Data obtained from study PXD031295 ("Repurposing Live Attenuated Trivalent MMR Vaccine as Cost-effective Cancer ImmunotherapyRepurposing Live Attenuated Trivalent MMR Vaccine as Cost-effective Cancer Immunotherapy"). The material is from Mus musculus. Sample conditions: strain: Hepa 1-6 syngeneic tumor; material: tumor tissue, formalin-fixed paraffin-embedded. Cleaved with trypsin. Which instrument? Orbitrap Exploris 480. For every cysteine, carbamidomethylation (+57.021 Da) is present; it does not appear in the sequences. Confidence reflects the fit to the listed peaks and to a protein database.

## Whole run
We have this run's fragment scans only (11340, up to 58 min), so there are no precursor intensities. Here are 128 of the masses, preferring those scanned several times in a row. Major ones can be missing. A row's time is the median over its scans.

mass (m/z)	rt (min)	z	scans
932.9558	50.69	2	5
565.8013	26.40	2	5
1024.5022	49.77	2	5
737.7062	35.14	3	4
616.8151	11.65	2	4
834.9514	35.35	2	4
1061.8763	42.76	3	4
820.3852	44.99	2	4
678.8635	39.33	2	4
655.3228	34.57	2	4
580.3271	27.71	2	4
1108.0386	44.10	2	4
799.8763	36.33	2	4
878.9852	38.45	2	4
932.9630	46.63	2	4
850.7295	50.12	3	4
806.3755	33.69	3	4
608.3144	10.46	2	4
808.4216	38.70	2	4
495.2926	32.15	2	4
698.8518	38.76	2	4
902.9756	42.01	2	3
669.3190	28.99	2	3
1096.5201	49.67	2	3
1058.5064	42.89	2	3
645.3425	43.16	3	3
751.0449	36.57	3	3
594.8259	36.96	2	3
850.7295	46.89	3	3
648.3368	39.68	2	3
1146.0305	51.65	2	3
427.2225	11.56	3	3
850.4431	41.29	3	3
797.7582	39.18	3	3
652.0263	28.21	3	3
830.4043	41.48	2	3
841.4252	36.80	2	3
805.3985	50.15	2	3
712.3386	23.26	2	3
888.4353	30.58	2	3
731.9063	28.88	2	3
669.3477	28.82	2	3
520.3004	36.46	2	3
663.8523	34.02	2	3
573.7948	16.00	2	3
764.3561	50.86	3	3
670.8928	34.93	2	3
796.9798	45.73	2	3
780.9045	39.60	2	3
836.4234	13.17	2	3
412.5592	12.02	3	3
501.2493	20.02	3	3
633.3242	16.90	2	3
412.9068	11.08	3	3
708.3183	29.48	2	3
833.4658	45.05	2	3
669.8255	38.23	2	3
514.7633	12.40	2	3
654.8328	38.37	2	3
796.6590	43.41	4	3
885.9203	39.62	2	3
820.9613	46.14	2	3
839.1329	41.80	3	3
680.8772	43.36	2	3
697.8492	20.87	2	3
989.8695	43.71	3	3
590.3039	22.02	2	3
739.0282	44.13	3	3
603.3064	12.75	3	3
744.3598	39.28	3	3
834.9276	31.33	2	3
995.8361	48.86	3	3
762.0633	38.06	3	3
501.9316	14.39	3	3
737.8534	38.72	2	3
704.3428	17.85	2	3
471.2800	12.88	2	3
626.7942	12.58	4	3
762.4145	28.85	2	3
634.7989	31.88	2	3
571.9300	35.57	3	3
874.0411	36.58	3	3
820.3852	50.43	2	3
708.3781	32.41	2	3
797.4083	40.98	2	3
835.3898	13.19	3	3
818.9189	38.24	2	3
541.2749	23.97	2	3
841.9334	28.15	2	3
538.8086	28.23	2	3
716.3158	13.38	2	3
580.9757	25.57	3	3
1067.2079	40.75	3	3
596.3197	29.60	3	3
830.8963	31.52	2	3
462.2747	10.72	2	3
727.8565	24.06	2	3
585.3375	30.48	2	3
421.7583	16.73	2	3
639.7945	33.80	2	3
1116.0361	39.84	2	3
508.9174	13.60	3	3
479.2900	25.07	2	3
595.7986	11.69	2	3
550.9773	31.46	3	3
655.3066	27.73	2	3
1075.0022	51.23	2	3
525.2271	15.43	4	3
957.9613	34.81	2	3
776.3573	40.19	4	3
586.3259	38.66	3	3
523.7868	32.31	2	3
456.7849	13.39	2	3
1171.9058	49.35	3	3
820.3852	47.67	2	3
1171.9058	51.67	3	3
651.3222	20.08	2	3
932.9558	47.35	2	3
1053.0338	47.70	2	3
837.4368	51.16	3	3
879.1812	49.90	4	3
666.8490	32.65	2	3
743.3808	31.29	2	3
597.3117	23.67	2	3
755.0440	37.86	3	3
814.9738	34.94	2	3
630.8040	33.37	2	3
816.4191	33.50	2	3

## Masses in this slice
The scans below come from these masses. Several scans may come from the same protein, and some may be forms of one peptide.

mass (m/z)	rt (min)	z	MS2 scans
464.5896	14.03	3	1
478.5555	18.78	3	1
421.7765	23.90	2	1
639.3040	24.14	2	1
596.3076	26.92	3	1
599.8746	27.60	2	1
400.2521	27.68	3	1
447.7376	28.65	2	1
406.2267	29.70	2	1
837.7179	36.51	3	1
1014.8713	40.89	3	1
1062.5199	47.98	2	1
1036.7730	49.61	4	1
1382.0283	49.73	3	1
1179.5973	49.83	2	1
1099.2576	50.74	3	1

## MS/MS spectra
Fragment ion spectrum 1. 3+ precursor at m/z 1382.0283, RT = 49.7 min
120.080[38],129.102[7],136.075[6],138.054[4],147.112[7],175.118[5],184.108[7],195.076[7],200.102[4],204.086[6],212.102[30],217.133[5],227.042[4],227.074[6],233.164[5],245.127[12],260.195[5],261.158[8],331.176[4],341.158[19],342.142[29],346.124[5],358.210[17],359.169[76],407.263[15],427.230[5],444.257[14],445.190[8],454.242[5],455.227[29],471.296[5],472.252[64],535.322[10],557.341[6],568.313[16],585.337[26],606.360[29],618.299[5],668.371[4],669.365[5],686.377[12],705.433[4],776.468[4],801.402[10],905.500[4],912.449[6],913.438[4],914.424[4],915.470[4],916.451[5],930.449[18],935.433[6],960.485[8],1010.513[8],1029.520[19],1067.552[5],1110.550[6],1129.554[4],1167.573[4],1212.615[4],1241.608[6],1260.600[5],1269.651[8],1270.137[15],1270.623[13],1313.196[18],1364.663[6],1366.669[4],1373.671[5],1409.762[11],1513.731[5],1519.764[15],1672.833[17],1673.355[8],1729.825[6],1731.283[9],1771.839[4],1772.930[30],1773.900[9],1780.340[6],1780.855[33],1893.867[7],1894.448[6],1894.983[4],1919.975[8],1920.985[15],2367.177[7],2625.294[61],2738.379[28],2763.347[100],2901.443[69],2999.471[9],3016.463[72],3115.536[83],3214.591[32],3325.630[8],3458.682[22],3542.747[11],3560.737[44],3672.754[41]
Best candidate: NPFLITDEVVDYISGGGFSNVFPRPPYQEEAVAQFLK, probability 0.99
Source protein: Tripeptidyl-peptidase 1 (Tpp1, O89023)
Labelled peaks: 147.112 (y1) | 260.195 (y2) | 407.263 (y3) | 535.322 (y4) | 606.360 (y5) | 705.433 (y6) | 776.468 (y7) | 905.500 (y8) | 1772.930 (y15) | 1919.975 (y16) | 960.485 (y16(2+)) | 1110.550 (y19(2+)) | 2367.177 (y20) | 1212.615 (y21(2+)) | 1269.651 (y23(2+)) | 2738.379 (y25) | 2901.443 (y26) | 3016.463 (y27) | 3115.536 (y28) | 3214.591 (y29) | 3458.682 (y31) | 1729.825 (y31(2+)) | 1780.340 (y32(2+)) | 3672.754 (y33) | 212.102 (b2) | 359.169 (b3) | 472.252 (b4) | 585.337 (b5) | 686.377 (b6) | 801.402 (b7) | 930.449 (b8) | 1029.520 (b9) | 1519.764 (b13) | 2625.294 (b24) | 129.102 (y1-H2O) | 444.257 (y8-H2O(2+)) | 2999.471 (y27-NH3) | 3325.630 (y30-H2O) | 3542.747 (y32-NH3) | 1771.839 (y32-NH3(2+)) | 195.076 (b2-NH3) | 341.158 (b3-H2O) | 342.142 (b3-NH3) | 454.242 (b4-H2O) | 455.227 (b4-NH3) | 568.313 (b5-NH3) | 668.371 (b6-H2O) | 669.365 (b6-NH3) | 912.449 (b8-H2O) | 913.438 (b8-NH3) | 184.108 (a2) | 331.176 (a3) | 557.341 (a5) | 200.102 (int. AQ) | 217.133 (int. PF-CO) | 233.164 (int. FL-CO) | 245.127 (int. PF) | 261.158 (int. FL) | 346.124 (int. TDE) | 358.210 (int. PFL) | 445.190 (int. TDEV) | 471.296 (int. PFLI) | 120.080 (immonium F) | 136.075 (immonium Y) | 1920.985 (y16+i)

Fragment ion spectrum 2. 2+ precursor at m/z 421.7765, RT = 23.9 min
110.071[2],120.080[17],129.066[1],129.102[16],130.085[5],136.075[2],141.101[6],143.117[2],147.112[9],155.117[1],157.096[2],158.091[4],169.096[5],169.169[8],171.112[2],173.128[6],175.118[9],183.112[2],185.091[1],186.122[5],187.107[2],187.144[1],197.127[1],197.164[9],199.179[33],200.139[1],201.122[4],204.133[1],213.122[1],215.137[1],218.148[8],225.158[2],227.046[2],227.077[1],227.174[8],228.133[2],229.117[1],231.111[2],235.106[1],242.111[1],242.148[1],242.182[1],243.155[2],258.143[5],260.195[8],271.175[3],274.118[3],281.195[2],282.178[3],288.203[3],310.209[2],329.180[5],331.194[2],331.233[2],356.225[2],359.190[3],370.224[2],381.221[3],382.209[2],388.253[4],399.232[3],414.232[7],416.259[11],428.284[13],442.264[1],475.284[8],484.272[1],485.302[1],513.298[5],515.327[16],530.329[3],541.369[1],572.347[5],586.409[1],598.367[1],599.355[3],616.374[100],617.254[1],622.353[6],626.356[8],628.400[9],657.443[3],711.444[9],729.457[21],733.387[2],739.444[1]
Best candidate: LLTVQLR, probability 0.99
Source protein: Apoptosis-associated speck-like protein containing a CARD (Pycard, Q9EPB4)
Labelled peaks: 175.118 (y1) | 288.203 (y2) | 416.259 (y3) | 515.327 (y4) | 616.374 (y5) | 729.457 (y6) | 227.174 (b2) | 158.091 (y1-NH3) | 271.175 (y2-NH3) | 399.232 (y3-NH3) | 598.367 (y5-H2O) | 711.444 (y6-H2O) | 356.225 (y6-H2O(2+)) | 310.209 (b3-H2O) | 199.179 (a2) | 173.128 (int. TV-CO) | 183.112 (int. TV-H2O) | 187.144 (int. LT-CO) | 197.127 (int. LT-H2O) | 200.139 (int. VQ-CO) | 201.122 (int. TV) | 215.137 (int. LT) | 228.133 (int. VQ) | 242.148 (int. QL) | 329.180 (int. TVQ) | 442.264 (int. LTVQ)

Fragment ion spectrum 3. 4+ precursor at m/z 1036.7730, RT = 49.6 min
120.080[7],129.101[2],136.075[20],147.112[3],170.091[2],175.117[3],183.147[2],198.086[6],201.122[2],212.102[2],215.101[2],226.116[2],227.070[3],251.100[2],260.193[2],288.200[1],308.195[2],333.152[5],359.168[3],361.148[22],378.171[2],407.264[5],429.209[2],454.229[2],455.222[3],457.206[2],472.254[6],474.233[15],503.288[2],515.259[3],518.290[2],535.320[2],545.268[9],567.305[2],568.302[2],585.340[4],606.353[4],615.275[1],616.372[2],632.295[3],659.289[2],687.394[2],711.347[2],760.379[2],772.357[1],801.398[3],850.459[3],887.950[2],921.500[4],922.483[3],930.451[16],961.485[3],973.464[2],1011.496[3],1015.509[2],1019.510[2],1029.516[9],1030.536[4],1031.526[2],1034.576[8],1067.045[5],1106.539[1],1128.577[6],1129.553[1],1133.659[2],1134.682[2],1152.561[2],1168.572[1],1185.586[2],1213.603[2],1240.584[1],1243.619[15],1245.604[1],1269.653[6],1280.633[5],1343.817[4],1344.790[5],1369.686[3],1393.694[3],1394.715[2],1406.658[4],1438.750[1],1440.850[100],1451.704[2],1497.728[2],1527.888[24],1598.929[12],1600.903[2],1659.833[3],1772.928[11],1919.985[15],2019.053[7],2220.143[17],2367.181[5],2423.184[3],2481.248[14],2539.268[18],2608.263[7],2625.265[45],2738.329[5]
Same neutral mass as scan 1, in a different charge state and at about the same time. Recurring here: that scan's y3, y4, y5, y15, y16, y20, y23(2+) and y25.
Best candidate: NPFLITDEVVDYISGGGFSNVFPRPPYQEEAVAQFLK, probability 0.99
Source protein: Tripeptidyl-peptidase 1 (Tpp1, O89023)
Labelled peaks: 147.112 (y1) | 260.193 (y2) | 407.264 (y3) | 535.320 (y4) | 606.353 (y5) | 760.379 (y13(2+)) | 1772.928 (y15) | 1919.985 (y16) | 2019.053 (y17) | 1067.045 (y18(2+)) | 2220.143 (y19) | 2367.181 (y20) | 2481.248 (y22) | 1269.653 (y23(2+)) | 2738.329 (y25) | 1369.686 (y25(2+)) | 212.102 (b2) | 359.168 (b3) | 472.254 (b4) | 585.340 (b5) | 801.398 (b7) | 930.451 (b8) | 1029.516 (b9) | 1128.577 (b10) | 1243.619 (b11) | 1406.658 (b12) | 2625.265 (b24) | 129.101 (y1-H2O) | 518.290 (y4-NH3) | 455.222 (b4-NH3) | 568.302 (b5-NH3) | 1011.496 (b9-H2O) | 2608.263 (b24-NH3) | 201.122 (int. IS) | 215.101 (int. VD) | 615.275 (int. PPYQE) | 120.080 (immonium F) | 136.075 (immonium Y)

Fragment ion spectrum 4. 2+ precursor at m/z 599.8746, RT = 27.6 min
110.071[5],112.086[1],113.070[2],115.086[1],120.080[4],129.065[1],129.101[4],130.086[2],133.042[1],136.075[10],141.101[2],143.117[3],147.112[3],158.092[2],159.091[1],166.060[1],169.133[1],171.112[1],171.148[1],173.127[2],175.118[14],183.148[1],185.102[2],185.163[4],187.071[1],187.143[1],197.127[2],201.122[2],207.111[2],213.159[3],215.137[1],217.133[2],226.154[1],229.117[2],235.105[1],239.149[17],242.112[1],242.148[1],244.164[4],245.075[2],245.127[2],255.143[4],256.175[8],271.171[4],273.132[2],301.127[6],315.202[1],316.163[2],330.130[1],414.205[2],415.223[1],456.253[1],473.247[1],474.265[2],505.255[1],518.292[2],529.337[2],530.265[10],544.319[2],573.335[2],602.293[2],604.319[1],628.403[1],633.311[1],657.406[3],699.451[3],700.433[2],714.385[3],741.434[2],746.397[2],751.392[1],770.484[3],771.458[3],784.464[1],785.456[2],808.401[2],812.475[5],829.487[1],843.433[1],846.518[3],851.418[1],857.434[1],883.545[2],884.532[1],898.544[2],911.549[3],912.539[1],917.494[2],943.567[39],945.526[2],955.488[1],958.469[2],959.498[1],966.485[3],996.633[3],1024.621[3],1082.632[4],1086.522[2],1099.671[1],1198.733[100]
Best candidate: VRPFAVAAVLR, probability 0.99
Source protein: Phenylalanine--tRNA ligase beta subunit (Farsb, Q9WUA2)
Labelled peaks: 175.118 (y1) | 529.337 (y5) | 628.403 (y6) | 699.451 (y7) | 846.518 (y8) | 943.567 (y9) | 1099.671 (y10) | 256.175 (b2) | 741.434 (b7) | 812.475 (b8) | 911.549 (b9) | 1024.621 (b10) | 158.092 (y1-NH3) | 271.171 (y2-NH3) | 829.487 (y8-NH3) | 1082.632 (y10-NH3) | 239.149 (b2-NH3) | 883.545 (a9) | 996.633 (a10) | 1198.733 (precursor) | 242.148 (int. AVA) | 316.163 (int. PFA) | 112.086 (immonium R-NH3) | 120.080 (immonium F)

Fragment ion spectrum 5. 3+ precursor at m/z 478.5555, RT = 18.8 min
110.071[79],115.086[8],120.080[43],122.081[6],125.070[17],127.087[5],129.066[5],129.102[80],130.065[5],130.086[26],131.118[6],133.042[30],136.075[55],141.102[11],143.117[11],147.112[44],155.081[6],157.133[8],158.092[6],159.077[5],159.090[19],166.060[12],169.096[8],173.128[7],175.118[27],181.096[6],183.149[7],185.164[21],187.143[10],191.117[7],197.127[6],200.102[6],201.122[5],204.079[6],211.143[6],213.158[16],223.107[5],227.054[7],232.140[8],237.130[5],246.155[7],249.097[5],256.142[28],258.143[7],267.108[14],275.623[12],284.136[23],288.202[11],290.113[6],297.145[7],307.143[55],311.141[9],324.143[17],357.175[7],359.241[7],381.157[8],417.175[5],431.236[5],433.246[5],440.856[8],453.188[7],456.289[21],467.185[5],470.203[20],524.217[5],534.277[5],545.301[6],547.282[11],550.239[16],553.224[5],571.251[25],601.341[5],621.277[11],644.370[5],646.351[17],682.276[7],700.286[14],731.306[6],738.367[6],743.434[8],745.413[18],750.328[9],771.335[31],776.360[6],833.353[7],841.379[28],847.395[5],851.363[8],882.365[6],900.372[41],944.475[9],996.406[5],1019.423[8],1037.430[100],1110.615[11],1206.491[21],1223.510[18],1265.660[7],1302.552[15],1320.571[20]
Best candidate: LPWHEAETYCK, probability 0.99
Source protein: Macrophage mannose receptor 1 (Mrc1, Q61830)
Labelled peaks: 147.112 (y1) | 307.143 (y2) | 470.203 (y3) | 571.251 (y4) | 700.286 (y5) | 771.335 (y6) | 900.372 (y7) | 1037.430 (y8) | 1223.510 (y9) | 1320.571 (y10) | 440.856 (y10(3+)) | 211.143 (b2) | 534.277 (b4) | 129.102 (y1-H2O) | 130.086 (y1-NH3) | 290.113 (y2-NH3) | 682.276 (y5-H2O) | 882.365 (y7-H2O) | 1019.423 (y8-H2O) | 1206.491 (y9-NH3) | 1302.552 (y10-H2O) | 183.149 (a2) | 249.097 (int. HE-H2O) | 256.142 (int. PW-CO) | 267.108 (int. HE) | 284.136 (int. PW) | 324.143 (int. WH) | 453.188 (int. WHE) | 467.185 (int. HEAE) | 550.239 (int. PWHE) | 621.277 (int. PWHEA) | 110.071 (immonium H) | 133.042 (immonium C(cam)) | 136.075 (immonium Y) | 159.090 (immonium W)

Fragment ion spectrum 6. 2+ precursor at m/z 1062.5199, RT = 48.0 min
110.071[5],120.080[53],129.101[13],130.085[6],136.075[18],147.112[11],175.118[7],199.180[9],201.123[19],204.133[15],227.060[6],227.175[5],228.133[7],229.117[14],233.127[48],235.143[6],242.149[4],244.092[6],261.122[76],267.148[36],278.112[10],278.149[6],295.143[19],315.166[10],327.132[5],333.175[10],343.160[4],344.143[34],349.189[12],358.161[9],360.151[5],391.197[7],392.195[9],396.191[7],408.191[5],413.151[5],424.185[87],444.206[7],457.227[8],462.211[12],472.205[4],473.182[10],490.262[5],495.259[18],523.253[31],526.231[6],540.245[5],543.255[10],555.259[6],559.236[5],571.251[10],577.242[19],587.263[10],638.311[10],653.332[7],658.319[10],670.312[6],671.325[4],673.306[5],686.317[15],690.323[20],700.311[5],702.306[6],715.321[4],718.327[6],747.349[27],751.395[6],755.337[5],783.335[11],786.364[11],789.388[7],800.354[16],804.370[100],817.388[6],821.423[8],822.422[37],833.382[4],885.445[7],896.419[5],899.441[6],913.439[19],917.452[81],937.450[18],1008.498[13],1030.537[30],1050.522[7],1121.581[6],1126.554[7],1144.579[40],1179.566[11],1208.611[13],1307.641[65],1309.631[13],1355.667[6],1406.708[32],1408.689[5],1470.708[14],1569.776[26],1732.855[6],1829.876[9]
Best candidate: FFPYYVYNIIGGLDEEGK, probability 0.99
Source protein: Proteasome subunit beta type-1 (Psmb1, O09061)
Labelled peaks: 147.112 (y1) | 204.133 (y2) | 333.175 (y3) | 577.242 (y5) | 690.323 (y6) | 747.349 (y7) | 804.370 (y8) | 917.452 (y9) | 1030.537 (y10) | 1144.579 (y11) | 1307.641 (y12) | 1406.708 (y13) | 1569.776 (y14) | 1829.876 (y16) | 295.143 (b2) | 392.195 (b3) | 555.259 (b4) | 718.327 (b5) | 817.388 (b6) | 129.101 (y1-H2O) | 130.085 (y1-NH3) | 315.166 (y3-H2O) | 444.206 (y4-H2O) | 559.236 (y5-H2O) | 673.306 (y6-NH3) | 786.364 (y8-H2O) | 899.441 (y9-H2O) | 700.311 (b5-H2O) | 267.148 (a2) | 789.388 (a6) | 199.180 (int. II-CO) | 201.123 (int. LD-CO) | 227.175 (int. II) | 228.133 (int. NI) | 229.117 (int. LD) | 233.127 (int. PY-CO) | 261.122 (int. PY) | 278.112 (int. YN) | 327.132 (int. YY) | 343.160 (int. GGLD) | 358.161 (int. LDE) | 391.197 (int. YNI) | 408.191 (int. FPY) | 424.185 (int. PYY) | 490.262 (int. VYNI) | 523.253 (int. PYYV) | 540.245 (int. YVYN) | 571.251 (int. FPYY) | 686.317 (int. PYYVY) | 800.354 (int. PYYVYN) | 120.080 (immonium F) | 136.075 (immonium Y)

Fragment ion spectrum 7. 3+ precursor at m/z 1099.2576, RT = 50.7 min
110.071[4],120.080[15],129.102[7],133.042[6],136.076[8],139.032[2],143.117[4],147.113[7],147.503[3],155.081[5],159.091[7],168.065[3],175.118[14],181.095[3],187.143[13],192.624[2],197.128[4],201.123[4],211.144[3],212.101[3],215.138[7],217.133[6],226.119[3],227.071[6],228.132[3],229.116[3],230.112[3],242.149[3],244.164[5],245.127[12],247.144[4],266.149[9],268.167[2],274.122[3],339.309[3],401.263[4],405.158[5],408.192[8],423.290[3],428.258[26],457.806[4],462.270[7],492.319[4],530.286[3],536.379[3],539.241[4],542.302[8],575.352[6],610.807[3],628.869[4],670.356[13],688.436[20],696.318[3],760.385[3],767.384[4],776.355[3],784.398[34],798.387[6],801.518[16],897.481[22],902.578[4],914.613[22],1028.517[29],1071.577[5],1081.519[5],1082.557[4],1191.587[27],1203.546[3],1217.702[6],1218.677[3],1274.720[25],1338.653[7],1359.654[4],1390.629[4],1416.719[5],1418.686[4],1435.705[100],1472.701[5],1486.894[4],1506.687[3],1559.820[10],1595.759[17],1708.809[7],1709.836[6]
Best candidate: TLPPAPVLLLLSTDGVLCPFYMINQNPGVR, probability 0.90
Source protein: Nuclear pore complex protein Nup214 (Nup214, Q80U93)
Labelled peaks: 175.118 (y1) | 428.258 (y4) | 542.302 (y5) | 670.356 (y6) | 784.398 (y7) | 897.481 (y8) | 1028.517 (y9) | 1191.587 (y10) | 1338.653 (y11) | 1435.705 (y12) | 1595.759 (y13) | 798.387 (y13(2+)) | 1708.809 (y14) | 215.138 (b2) | 902.578 (b9) | 767.384 (y7-NH3) | 1418.686 (y12-NH3) | 197.128 (b2-H2O) | 462.270 (b5-H2O) | 187.143 (a2) | 155.081 (int. PG) | 201.123 (int. LS) | 211.144 (int. LP) | 212.101 (int. NP) | 217.133 (int. PF-CO) | 228.132 (int. IN) | 245.127 (int. PF) | 266.149 (int. PPA) | 274.122 (int. LC) | 405.158 (int. CPF) | 408.192 (int. PFY) | 536.379 (int. PVLLL) | 575.352 (int. PPAPVL) | 120.080 (immonium F) | 133.042 (immonium C(cam)) | 136.076 (immonium Y)

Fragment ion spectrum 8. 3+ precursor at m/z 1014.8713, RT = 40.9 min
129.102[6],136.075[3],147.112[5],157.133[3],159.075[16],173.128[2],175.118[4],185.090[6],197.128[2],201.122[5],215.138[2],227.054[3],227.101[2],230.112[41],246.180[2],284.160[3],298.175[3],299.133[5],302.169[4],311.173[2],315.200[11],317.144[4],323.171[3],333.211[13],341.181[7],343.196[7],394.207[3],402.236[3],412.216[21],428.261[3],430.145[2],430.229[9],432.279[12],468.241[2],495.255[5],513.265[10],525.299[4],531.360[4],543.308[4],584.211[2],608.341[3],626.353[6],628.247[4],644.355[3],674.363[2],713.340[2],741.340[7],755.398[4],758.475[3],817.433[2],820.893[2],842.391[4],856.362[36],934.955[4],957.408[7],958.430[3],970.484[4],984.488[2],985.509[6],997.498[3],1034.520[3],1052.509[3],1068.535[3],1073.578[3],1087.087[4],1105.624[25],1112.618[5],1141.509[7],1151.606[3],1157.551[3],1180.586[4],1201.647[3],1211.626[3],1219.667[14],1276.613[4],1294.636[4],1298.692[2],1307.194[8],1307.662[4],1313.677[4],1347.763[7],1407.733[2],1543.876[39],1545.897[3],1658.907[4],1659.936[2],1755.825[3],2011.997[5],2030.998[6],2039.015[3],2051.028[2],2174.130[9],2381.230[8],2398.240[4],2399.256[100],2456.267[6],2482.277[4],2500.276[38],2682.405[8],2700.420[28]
Best candidate: TGAISLTPEGSQELDPVKNPSYNLVVSVK, probability 0.99
Source protein: Cadherin-17 (Cdh17, Q9R100)
Labelled peaks: 147.112 (y1) | 246.180 (y2) | 333.211 (y3) | 432.279 (y4) | 531.360 (y5) | 758.475 (y7) | 1105.624 (y10) | 1219.667 (y11) | 1347.763 (y12) | 1543.876 (y14) | 1658.907 (y15) | 1087.087 (y20(2+)) | 1151.606 (y21(2+)) | 2399.256 (y22) | 2500.276 (y23) | 1307.194 (y24(2+)) | 2700.420 (y25) | 159.075 (b2) | 230.112 (b3) | 343.196 (b4) | 430.229 (b5) | 543.308 (b6) | 644.355 (b7) | 129.102 (y1-H2O) | 315.200 (y3-H2O) | 1201.647 (y11-H2O) | 2381.230 (y22-H2O) | 2482.277 (y23-H2O) | 1298.692 (y24-NH3(2+)) | 2682.405 (y25-H2O) | 412.216 (b5-H2O) | 525.299 (b6-H2O) | 626.353 (b7-H2O) | 402.236 (a5) | 173.128 (int. IS-CO) | 185.090 (int. PS) | 197.128 (int. PV) | 201.122 (int. IS) | 215.138 (int. LT) | 227.101 (int. PE) | 284.160 (int. SLT-H2O) | 299.133 (int. NPS) | 302.169 (int. SLT) | 136.075 (immonium Y)

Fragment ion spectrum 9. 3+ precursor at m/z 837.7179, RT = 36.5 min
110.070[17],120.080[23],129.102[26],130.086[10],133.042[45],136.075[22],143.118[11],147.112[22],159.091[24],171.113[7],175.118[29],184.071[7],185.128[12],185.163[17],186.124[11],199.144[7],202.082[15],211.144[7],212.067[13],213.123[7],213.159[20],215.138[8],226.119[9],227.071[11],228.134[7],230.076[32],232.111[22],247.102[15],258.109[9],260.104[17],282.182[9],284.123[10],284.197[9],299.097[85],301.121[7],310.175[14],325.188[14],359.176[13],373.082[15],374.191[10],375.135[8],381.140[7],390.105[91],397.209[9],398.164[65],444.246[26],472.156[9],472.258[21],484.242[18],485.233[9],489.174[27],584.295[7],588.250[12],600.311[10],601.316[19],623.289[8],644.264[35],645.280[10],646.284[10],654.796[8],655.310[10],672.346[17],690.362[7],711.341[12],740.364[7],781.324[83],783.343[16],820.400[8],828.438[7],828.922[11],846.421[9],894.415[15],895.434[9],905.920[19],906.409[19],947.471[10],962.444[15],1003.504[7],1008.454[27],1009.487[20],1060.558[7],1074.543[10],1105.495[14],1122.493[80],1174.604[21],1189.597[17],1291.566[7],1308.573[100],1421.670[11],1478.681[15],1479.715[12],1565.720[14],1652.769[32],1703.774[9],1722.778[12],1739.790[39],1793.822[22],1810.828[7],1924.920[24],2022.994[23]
Best candidate: NDCVVLASSSGLWNNIHCSSYK, probability 0.99
Source protein: Macrophage mannose receptor 1 (Mrc1, Q61830)
Labelled peaks: 147.112 (y1) | 310.175 (y2) | 397.209 (y3) | 484.242 (y4) | 644.264 (y5) | 781.324 (y6) | 894.415 (y7) | 1008.454 (y8) | 1122.493 (y9) | 1308.573 (y10) | 654.796 (y10(2+)) | 1421.670 (y11) | 711.341 (y11(2+)) | 1478.681 (y12) | 1565.720 (y13) | 1652.769 (y14) | 1739.790 (y15) | 1810.828 (y16) | 905.920 (y16(2+)) | 962.444 (y17(2+)) | 2022.994 (y18) | 230.076 (b2) | 390.105 (b3) | 489.174 (b4) | 588.250 (b5) | 129.102 (y1-H2O) | 130.086 (y1-NH3) | 1105.495 (y9-NH3) | 1291.566 (y10-NH3) | 646.284 (y10-NH3(2+)) | 1722.778 (y15-NH3) | 1793.822 (y16-NH3) | 212.067 (b2-H2O) | 373.082 (b3-NH3) | 472.156 (b4-NH3) | 202.082 (a2) | 143.118 (int. GL-CO) | 171.113 (int. GL) | 185.128 (int. LA) | 185.163 (int. VL-CO) | 199.144 (int. VV) | 213.159 (int. VL) | 228.134 (int. NI) | 284.197 (int. VLA) | 359.176 (int. CVV) | 375.135 (int. DCV) | 472.258 (int. CVVL) | 110.070 (immonium H) | 133.042 (immonium C(cam)) | 136.075 (immonium Y) | 159.091 (immonium W)

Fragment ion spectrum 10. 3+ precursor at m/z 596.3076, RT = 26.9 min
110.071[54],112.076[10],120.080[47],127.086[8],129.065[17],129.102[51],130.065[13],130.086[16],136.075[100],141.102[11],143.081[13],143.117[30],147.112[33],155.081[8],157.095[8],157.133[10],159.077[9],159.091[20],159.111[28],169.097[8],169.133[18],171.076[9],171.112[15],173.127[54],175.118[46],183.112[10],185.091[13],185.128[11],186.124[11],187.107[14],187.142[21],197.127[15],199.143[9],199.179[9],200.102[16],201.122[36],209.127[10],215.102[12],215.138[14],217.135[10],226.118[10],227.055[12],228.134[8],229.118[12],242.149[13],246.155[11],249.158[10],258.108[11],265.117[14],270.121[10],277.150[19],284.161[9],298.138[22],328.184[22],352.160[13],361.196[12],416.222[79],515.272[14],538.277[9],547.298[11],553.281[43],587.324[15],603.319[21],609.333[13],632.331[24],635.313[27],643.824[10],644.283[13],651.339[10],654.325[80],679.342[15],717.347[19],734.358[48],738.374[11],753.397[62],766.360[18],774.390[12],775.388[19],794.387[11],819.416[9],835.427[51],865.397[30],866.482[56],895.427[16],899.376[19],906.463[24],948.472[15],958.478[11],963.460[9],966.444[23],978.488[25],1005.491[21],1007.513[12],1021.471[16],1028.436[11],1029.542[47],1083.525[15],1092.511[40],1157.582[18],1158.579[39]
Best candidate: GALSTAQEYLVTHPSGR, probability 0.99
Source protein: Advillin (Avil, O88398)
Labelled peaks: 175.118 (y1) | 416.222 (y4) | 553.281 (y5) | 654.325 (y6) | 753.397 (y7) | 866.482 (y8) | 1029.542 (y9) | 515.272 (y9(2+)) | 1158.579 (y10) | 643.824 (y11(2+)) | 679.342 (y12(2+)) | 129.065 (b2) | 242.149 (b3) | 200.102 (y4-NH3(2+)) | 635.313 (y11-NH3(2+)) | 110.071 (immonium H) | 136.075 (immonium Y)

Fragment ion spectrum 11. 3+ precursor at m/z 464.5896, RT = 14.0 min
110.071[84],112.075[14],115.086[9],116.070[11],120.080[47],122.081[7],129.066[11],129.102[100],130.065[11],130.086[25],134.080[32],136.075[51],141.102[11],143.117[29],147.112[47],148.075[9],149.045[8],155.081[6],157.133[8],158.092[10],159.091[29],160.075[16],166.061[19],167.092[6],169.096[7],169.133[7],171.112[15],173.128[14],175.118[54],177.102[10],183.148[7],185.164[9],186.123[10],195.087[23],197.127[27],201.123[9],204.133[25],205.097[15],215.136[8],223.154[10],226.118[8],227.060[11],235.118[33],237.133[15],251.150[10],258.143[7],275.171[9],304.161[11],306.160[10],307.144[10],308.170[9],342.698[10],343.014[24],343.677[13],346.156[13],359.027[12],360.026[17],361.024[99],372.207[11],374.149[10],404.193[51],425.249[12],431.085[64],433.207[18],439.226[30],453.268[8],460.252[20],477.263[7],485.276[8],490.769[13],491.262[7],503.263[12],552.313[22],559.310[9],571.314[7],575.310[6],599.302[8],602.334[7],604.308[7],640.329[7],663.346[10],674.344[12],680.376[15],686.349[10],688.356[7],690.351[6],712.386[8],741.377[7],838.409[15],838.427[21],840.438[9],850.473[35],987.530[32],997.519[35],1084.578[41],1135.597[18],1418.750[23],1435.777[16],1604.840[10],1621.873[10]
Best candidate: IGHPHGLQITYR, probability 0.99
Source protein: Arf-GAP with dual PH domain-containing protein 2 (Adap2, Q8R2V5)
Labelled peaks: 175.118 (y1) | 439.226 (y3) | 552.313 (y4) | 680.376 (y5) | 850.473 (y7) | 987.530 (y8) | 1084.578 (y9) | 171.112 (b2) | 308.170 (b3) | 599.302 (b6) | 712.386 (b7) | 840.438 (b8) | 477.263 (b9(2+)) | 158.092 (y1-NH3) | 663.346 (y5-NH3) | 143.117 (a2) | 110.071 (immonium H) | 136.075 (immonium Y)

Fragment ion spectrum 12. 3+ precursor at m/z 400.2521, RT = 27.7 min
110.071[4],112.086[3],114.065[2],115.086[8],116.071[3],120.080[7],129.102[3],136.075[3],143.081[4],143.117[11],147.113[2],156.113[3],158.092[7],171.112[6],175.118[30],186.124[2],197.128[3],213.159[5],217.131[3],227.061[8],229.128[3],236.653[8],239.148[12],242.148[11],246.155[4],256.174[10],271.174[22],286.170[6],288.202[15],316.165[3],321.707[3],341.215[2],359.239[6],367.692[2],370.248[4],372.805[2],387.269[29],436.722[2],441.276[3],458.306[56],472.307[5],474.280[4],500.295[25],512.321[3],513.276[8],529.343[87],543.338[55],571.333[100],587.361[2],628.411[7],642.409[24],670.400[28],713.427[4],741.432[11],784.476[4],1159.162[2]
The same neutral mass as scan 4, at another charge and at about the same time. Recurring here: scan 4's b2, b7, y1, y5 and y6.
Best candidate: VRPFAVAAVLR, probability 0.99
Source protein: Phenylalanine--tRNA ligase beta subunit (Farsb, Q9WUA2)
Labelled peaks: 175.118 (y1) | 288.202 (y2) | 387.269 (y3) | 458.306 (y4) | 529.343 (y5) | 628.411 (y6) | 256.174 (b2) | 500.295 (b4) | 571.333 (b5) | 286.170 (b5(2+)) | 670.400 (b6) | 741.432 (b7) | 158.092 (y1-NH3) | 271.174 (y2-NH3) | 441.276 (y4-NH3) | 512.321 (y5-NH3) | 239.148 (b2-NH3) | 120.080 (b2-NH3(2+)) | 543.338 (a5) | 642.409 (a6) | 115.086 (int. AA-CO) | 143.081 (int. AA) | 143.117 (int. AV-CO) | 171.112 (int. AV) | 213.159 (int. VL) | 242.148 (int. AVA) | 316.165 (int. PFA) | 341.215 (int. VAAV) | 112.086 (immonium R-NH3)

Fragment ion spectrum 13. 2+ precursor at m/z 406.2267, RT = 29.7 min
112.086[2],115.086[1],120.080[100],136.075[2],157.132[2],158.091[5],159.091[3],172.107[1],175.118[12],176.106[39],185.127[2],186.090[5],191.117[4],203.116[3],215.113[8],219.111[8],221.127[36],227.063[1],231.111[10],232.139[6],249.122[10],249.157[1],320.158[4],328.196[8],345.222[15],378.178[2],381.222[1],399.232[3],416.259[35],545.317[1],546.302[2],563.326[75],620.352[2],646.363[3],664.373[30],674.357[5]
Best candidate: FTFALGR, probability 0.99
Source protein: Cadherin-17 (Cdh17, Q9R100)
Labelled peaks: 175.118 (y1) | 232.139 (y2) | 345.222 (y3) | 416.259 (y4) | 563.326 (y5) | 664.373 (y6) | 249.122 (b2) | 158.091 (y1-NH3) | 215.113 (y2-NH3) | 328.196 (y3-NH3) | 399.232 (y4-NH3) | 546.302 (y5-NH3) | 646.363 (y6-H2O) | 231.111 (b2-H2O) | 378.178 (b3-H2O) | 221.127 (a2) | 157.132 (int. AL-CO) | 185.127 (int. AL) | 191.117 (int. FA-CO) | 219.111 (int. FA) | 320.158 (int. TFA) | 112.086 (immonium R-NH3) | 120.080 (immonium F)

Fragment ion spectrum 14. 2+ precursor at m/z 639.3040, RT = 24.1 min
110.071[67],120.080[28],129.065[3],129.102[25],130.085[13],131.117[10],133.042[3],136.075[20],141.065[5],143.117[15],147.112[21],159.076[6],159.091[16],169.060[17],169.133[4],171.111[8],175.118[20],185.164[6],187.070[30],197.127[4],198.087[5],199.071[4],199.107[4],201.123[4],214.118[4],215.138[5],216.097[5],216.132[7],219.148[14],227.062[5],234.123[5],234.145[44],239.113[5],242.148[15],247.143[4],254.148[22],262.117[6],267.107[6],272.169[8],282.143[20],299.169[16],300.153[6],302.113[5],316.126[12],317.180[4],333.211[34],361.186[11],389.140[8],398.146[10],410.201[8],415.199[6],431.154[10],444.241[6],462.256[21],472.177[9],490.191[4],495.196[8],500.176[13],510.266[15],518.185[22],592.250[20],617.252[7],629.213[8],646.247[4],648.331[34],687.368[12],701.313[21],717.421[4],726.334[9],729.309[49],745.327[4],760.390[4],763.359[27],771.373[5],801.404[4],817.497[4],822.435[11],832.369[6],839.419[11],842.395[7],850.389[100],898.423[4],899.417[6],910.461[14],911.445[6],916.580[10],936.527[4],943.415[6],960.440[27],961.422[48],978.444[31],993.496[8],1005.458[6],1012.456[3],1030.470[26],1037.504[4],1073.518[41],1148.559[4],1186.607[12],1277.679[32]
Best candidate: EGLQSDWEVSK, probability 0.99
Source protein: Cadherin-17 (Cdh17, Q9R100)
Labelled peaks: 147.112 (y1) | 234.145 (y2) | 333.211 (y3) | 462.256 (y4) | 648.331 (y5) | 763.359 (y6) | 850.389 (y7) | 978.444 (y8) | 1148.559 (y10) | 187.070 (b2) | 300.153 (b3) | 129.102 (y1-H2O) | 130.085 (y1-NH3) | 216.132 (y2-H2O) | 444.241 (y4-H2O) | 832.369 (y7-H2O) | 960.440 (y8-H2O) | 961.422 (y8-NH3) | 1073.518 (y9-H2O) | 169.060 (b2-H2O) | 282.143 (b3-H2O) | 410.201 (b4-H2O) | 159.076 (a2) | 143.117 (int. GL-CO) | 171.111 (int. GL) | 198.087 (int. QS-H2O) | 216.097 (int. QS) | 242.148 (int. LQ) | 299.169 (int. GLQ) | 302.113 (int. DW) | 316.126 (int. WE) | 389.140 (int. SDW) | 415.199 (int. WEV) | 431.154 (int. DWE) | 518.185 (int. SDWE) | 159.091 (immonium W)

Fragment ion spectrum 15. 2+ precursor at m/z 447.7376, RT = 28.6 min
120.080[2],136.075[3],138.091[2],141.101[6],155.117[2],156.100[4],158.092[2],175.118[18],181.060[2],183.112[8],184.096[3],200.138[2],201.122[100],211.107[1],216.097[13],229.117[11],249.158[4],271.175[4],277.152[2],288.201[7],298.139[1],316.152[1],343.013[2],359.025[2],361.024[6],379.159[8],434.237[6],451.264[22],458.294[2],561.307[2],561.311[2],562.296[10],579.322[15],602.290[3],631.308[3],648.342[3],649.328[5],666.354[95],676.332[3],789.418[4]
Best candidate: DLSQYIR, probability 0.99
Source protein: Lysozyme C-2 (Lyz2, P08905) (or a close relative)
Labelled peaks: 175.118 (y1) | 288.201 (y2) | 451.264 (y3) | 579.322 (y4) | 666.354 (y5) | 229.117 (b2) | 316.152 (b3) | 158.092 (y1-NH3) | 271.175 (y2-NH3) | 434.237 (y3-NH3) | 561.311 (y4-H2O) | 562.296 (y4-NH3) | 648.342 (y5-H2O) | 649.328 (y5-NH3) | 211.107 (b2-H2O) | 298.139 (b3-H2O) | 201.122 (a2) | 216.097 (int. SQ) | 249.158 (int. YI-CO) | 277.152 (int. YI) | 379.159 (int. SQY) | 136.075 (immonium Y)

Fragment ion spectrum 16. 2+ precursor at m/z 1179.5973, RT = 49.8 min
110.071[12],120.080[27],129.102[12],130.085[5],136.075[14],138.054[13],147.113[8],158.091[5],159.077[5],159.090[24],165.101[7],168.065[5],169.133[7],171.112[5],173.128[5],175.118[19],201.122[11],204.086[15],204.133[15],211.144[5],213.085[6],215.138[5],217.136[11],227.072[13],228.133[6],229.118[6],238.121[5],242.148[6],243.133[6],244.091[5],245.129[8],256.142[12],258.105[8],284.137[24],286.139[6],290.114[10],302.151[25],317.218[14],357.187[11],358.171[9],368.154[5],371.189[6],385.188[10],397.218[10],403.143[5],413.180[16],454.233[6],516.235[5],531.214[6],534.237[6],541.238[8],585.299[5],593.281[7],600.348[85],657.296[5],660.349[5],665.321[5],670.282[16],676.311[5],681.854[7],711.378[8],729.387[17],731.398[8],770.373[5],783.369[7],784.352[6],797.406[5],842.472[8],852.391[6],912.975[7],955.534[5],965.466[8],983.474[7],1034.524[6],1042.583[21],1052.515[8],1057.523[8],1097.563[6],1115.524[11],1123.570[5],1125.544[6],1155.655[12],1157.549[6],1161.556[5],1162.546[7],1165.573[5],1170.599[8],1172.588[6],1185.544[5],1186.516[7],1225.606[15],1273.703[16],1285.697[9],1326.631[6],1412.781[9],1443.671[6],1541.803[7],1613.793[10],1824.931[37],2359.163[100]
Best candidate: LMGMTPWEQELSLLEPWIGK, probability 0.99
Source protein: Rho guanine nucleotide exchange factor 1 (Arhgef1, Q61210)
Labelled peaks: 147.113 (y1) | 204.133 (y2) | 317.218 (y3) | 600.348 (y5) | 729.387 (y6) | 842.472 (y7) | 1042.583 (y9) | 1155.655 (y10) | 1412.781 (y12) | 1541.803 (y13) | 1824.931 (y15) | 912.975 (y15(2+)) | 1057.523 (y18(2+)) | 245.129 (b2) | 302.151 (b3) | 534.237 (b5) | 129.102 (y1-H2O) | 130.085 (y1-NH3) | 711.378 (y6-H2O) | 284.137 (b3-H2O) | 516.235 (b5-H2O) | 217.136 (a2) | 1170.599 (precursor-H2O(2+)) | 290.114 (int. GMT) | 357.187 (int. WIG) | 371.189 (int. QEL) | 397.218 (int. PWI) | 413.180 (int. PWE) | 541.238 (int. PWEQ) | 670.282 (int. PWEQE) | 159.090 (immonium W)

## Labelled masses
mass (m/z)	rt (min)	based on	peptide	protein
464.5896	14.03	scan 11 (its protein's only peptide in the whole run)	IGHPHGLQITYR	Adap2 (rests on one peptide)
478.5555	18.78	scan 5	LPWHEAETYCK	Mrc1
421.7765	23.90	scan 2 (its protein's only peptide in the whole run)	LLTVQLR	Pycard (rests on one peptide)
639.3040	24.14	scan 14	EGLQSDWEVSK	Cdh17
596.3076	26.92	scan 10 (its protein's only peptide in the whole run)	GALSTAQEYLVTHPSGR	Avil (rests on one peptide)
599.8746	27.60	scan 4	VRPFAVAAVLR	Farsb
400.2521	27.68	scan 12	VRPFAVAAVLR	Farsb
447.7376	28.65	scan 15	DLSQYIR	Lyz2 (or a close relative)
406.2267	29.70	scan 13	FTFALGR	Cdh17
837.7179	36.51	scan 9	NDCVVLASSSGLWNNIHCSSYK	Mrc1
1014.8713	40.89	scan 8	TGAISLTPEGSQELDPVKNPSYNLVVSVK	Cdh17
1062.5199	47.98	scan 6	FFPYYVYNIIGGLDEEGK	Psmb1
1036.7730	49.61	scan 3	NPFLITDEVVDYISGGGFSNVFPRPPYQEEAVAQFLK	Tpp1
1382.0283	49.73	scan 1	NPFLITDEVVDYISGGGFSNVFPRPPYQEEAVAQFLK	Tpp1
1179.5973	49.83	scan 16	LMGMTPWEQELSLLEPWIGK	Arhgef1
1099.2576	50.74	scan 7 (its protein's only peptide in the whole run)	TLPPAPVLLLLSTDGVLCPFYMINQNPGVR	Nup214 (rests on one peptide)

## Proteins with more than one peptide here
- Scans 5 and 9: 2 peptides of Macrophage mannose receptor 1 (Mrc1, Q61830). These scans cover residues 1113-1123 and 1329-1350 of its 1456 residues.
- Scans 8, 13 and 14: 3 peptides of Cadherin-17 (Cdh17, Q9R100). These scans cover residues 185-213 and 702-719 of its 827 residues.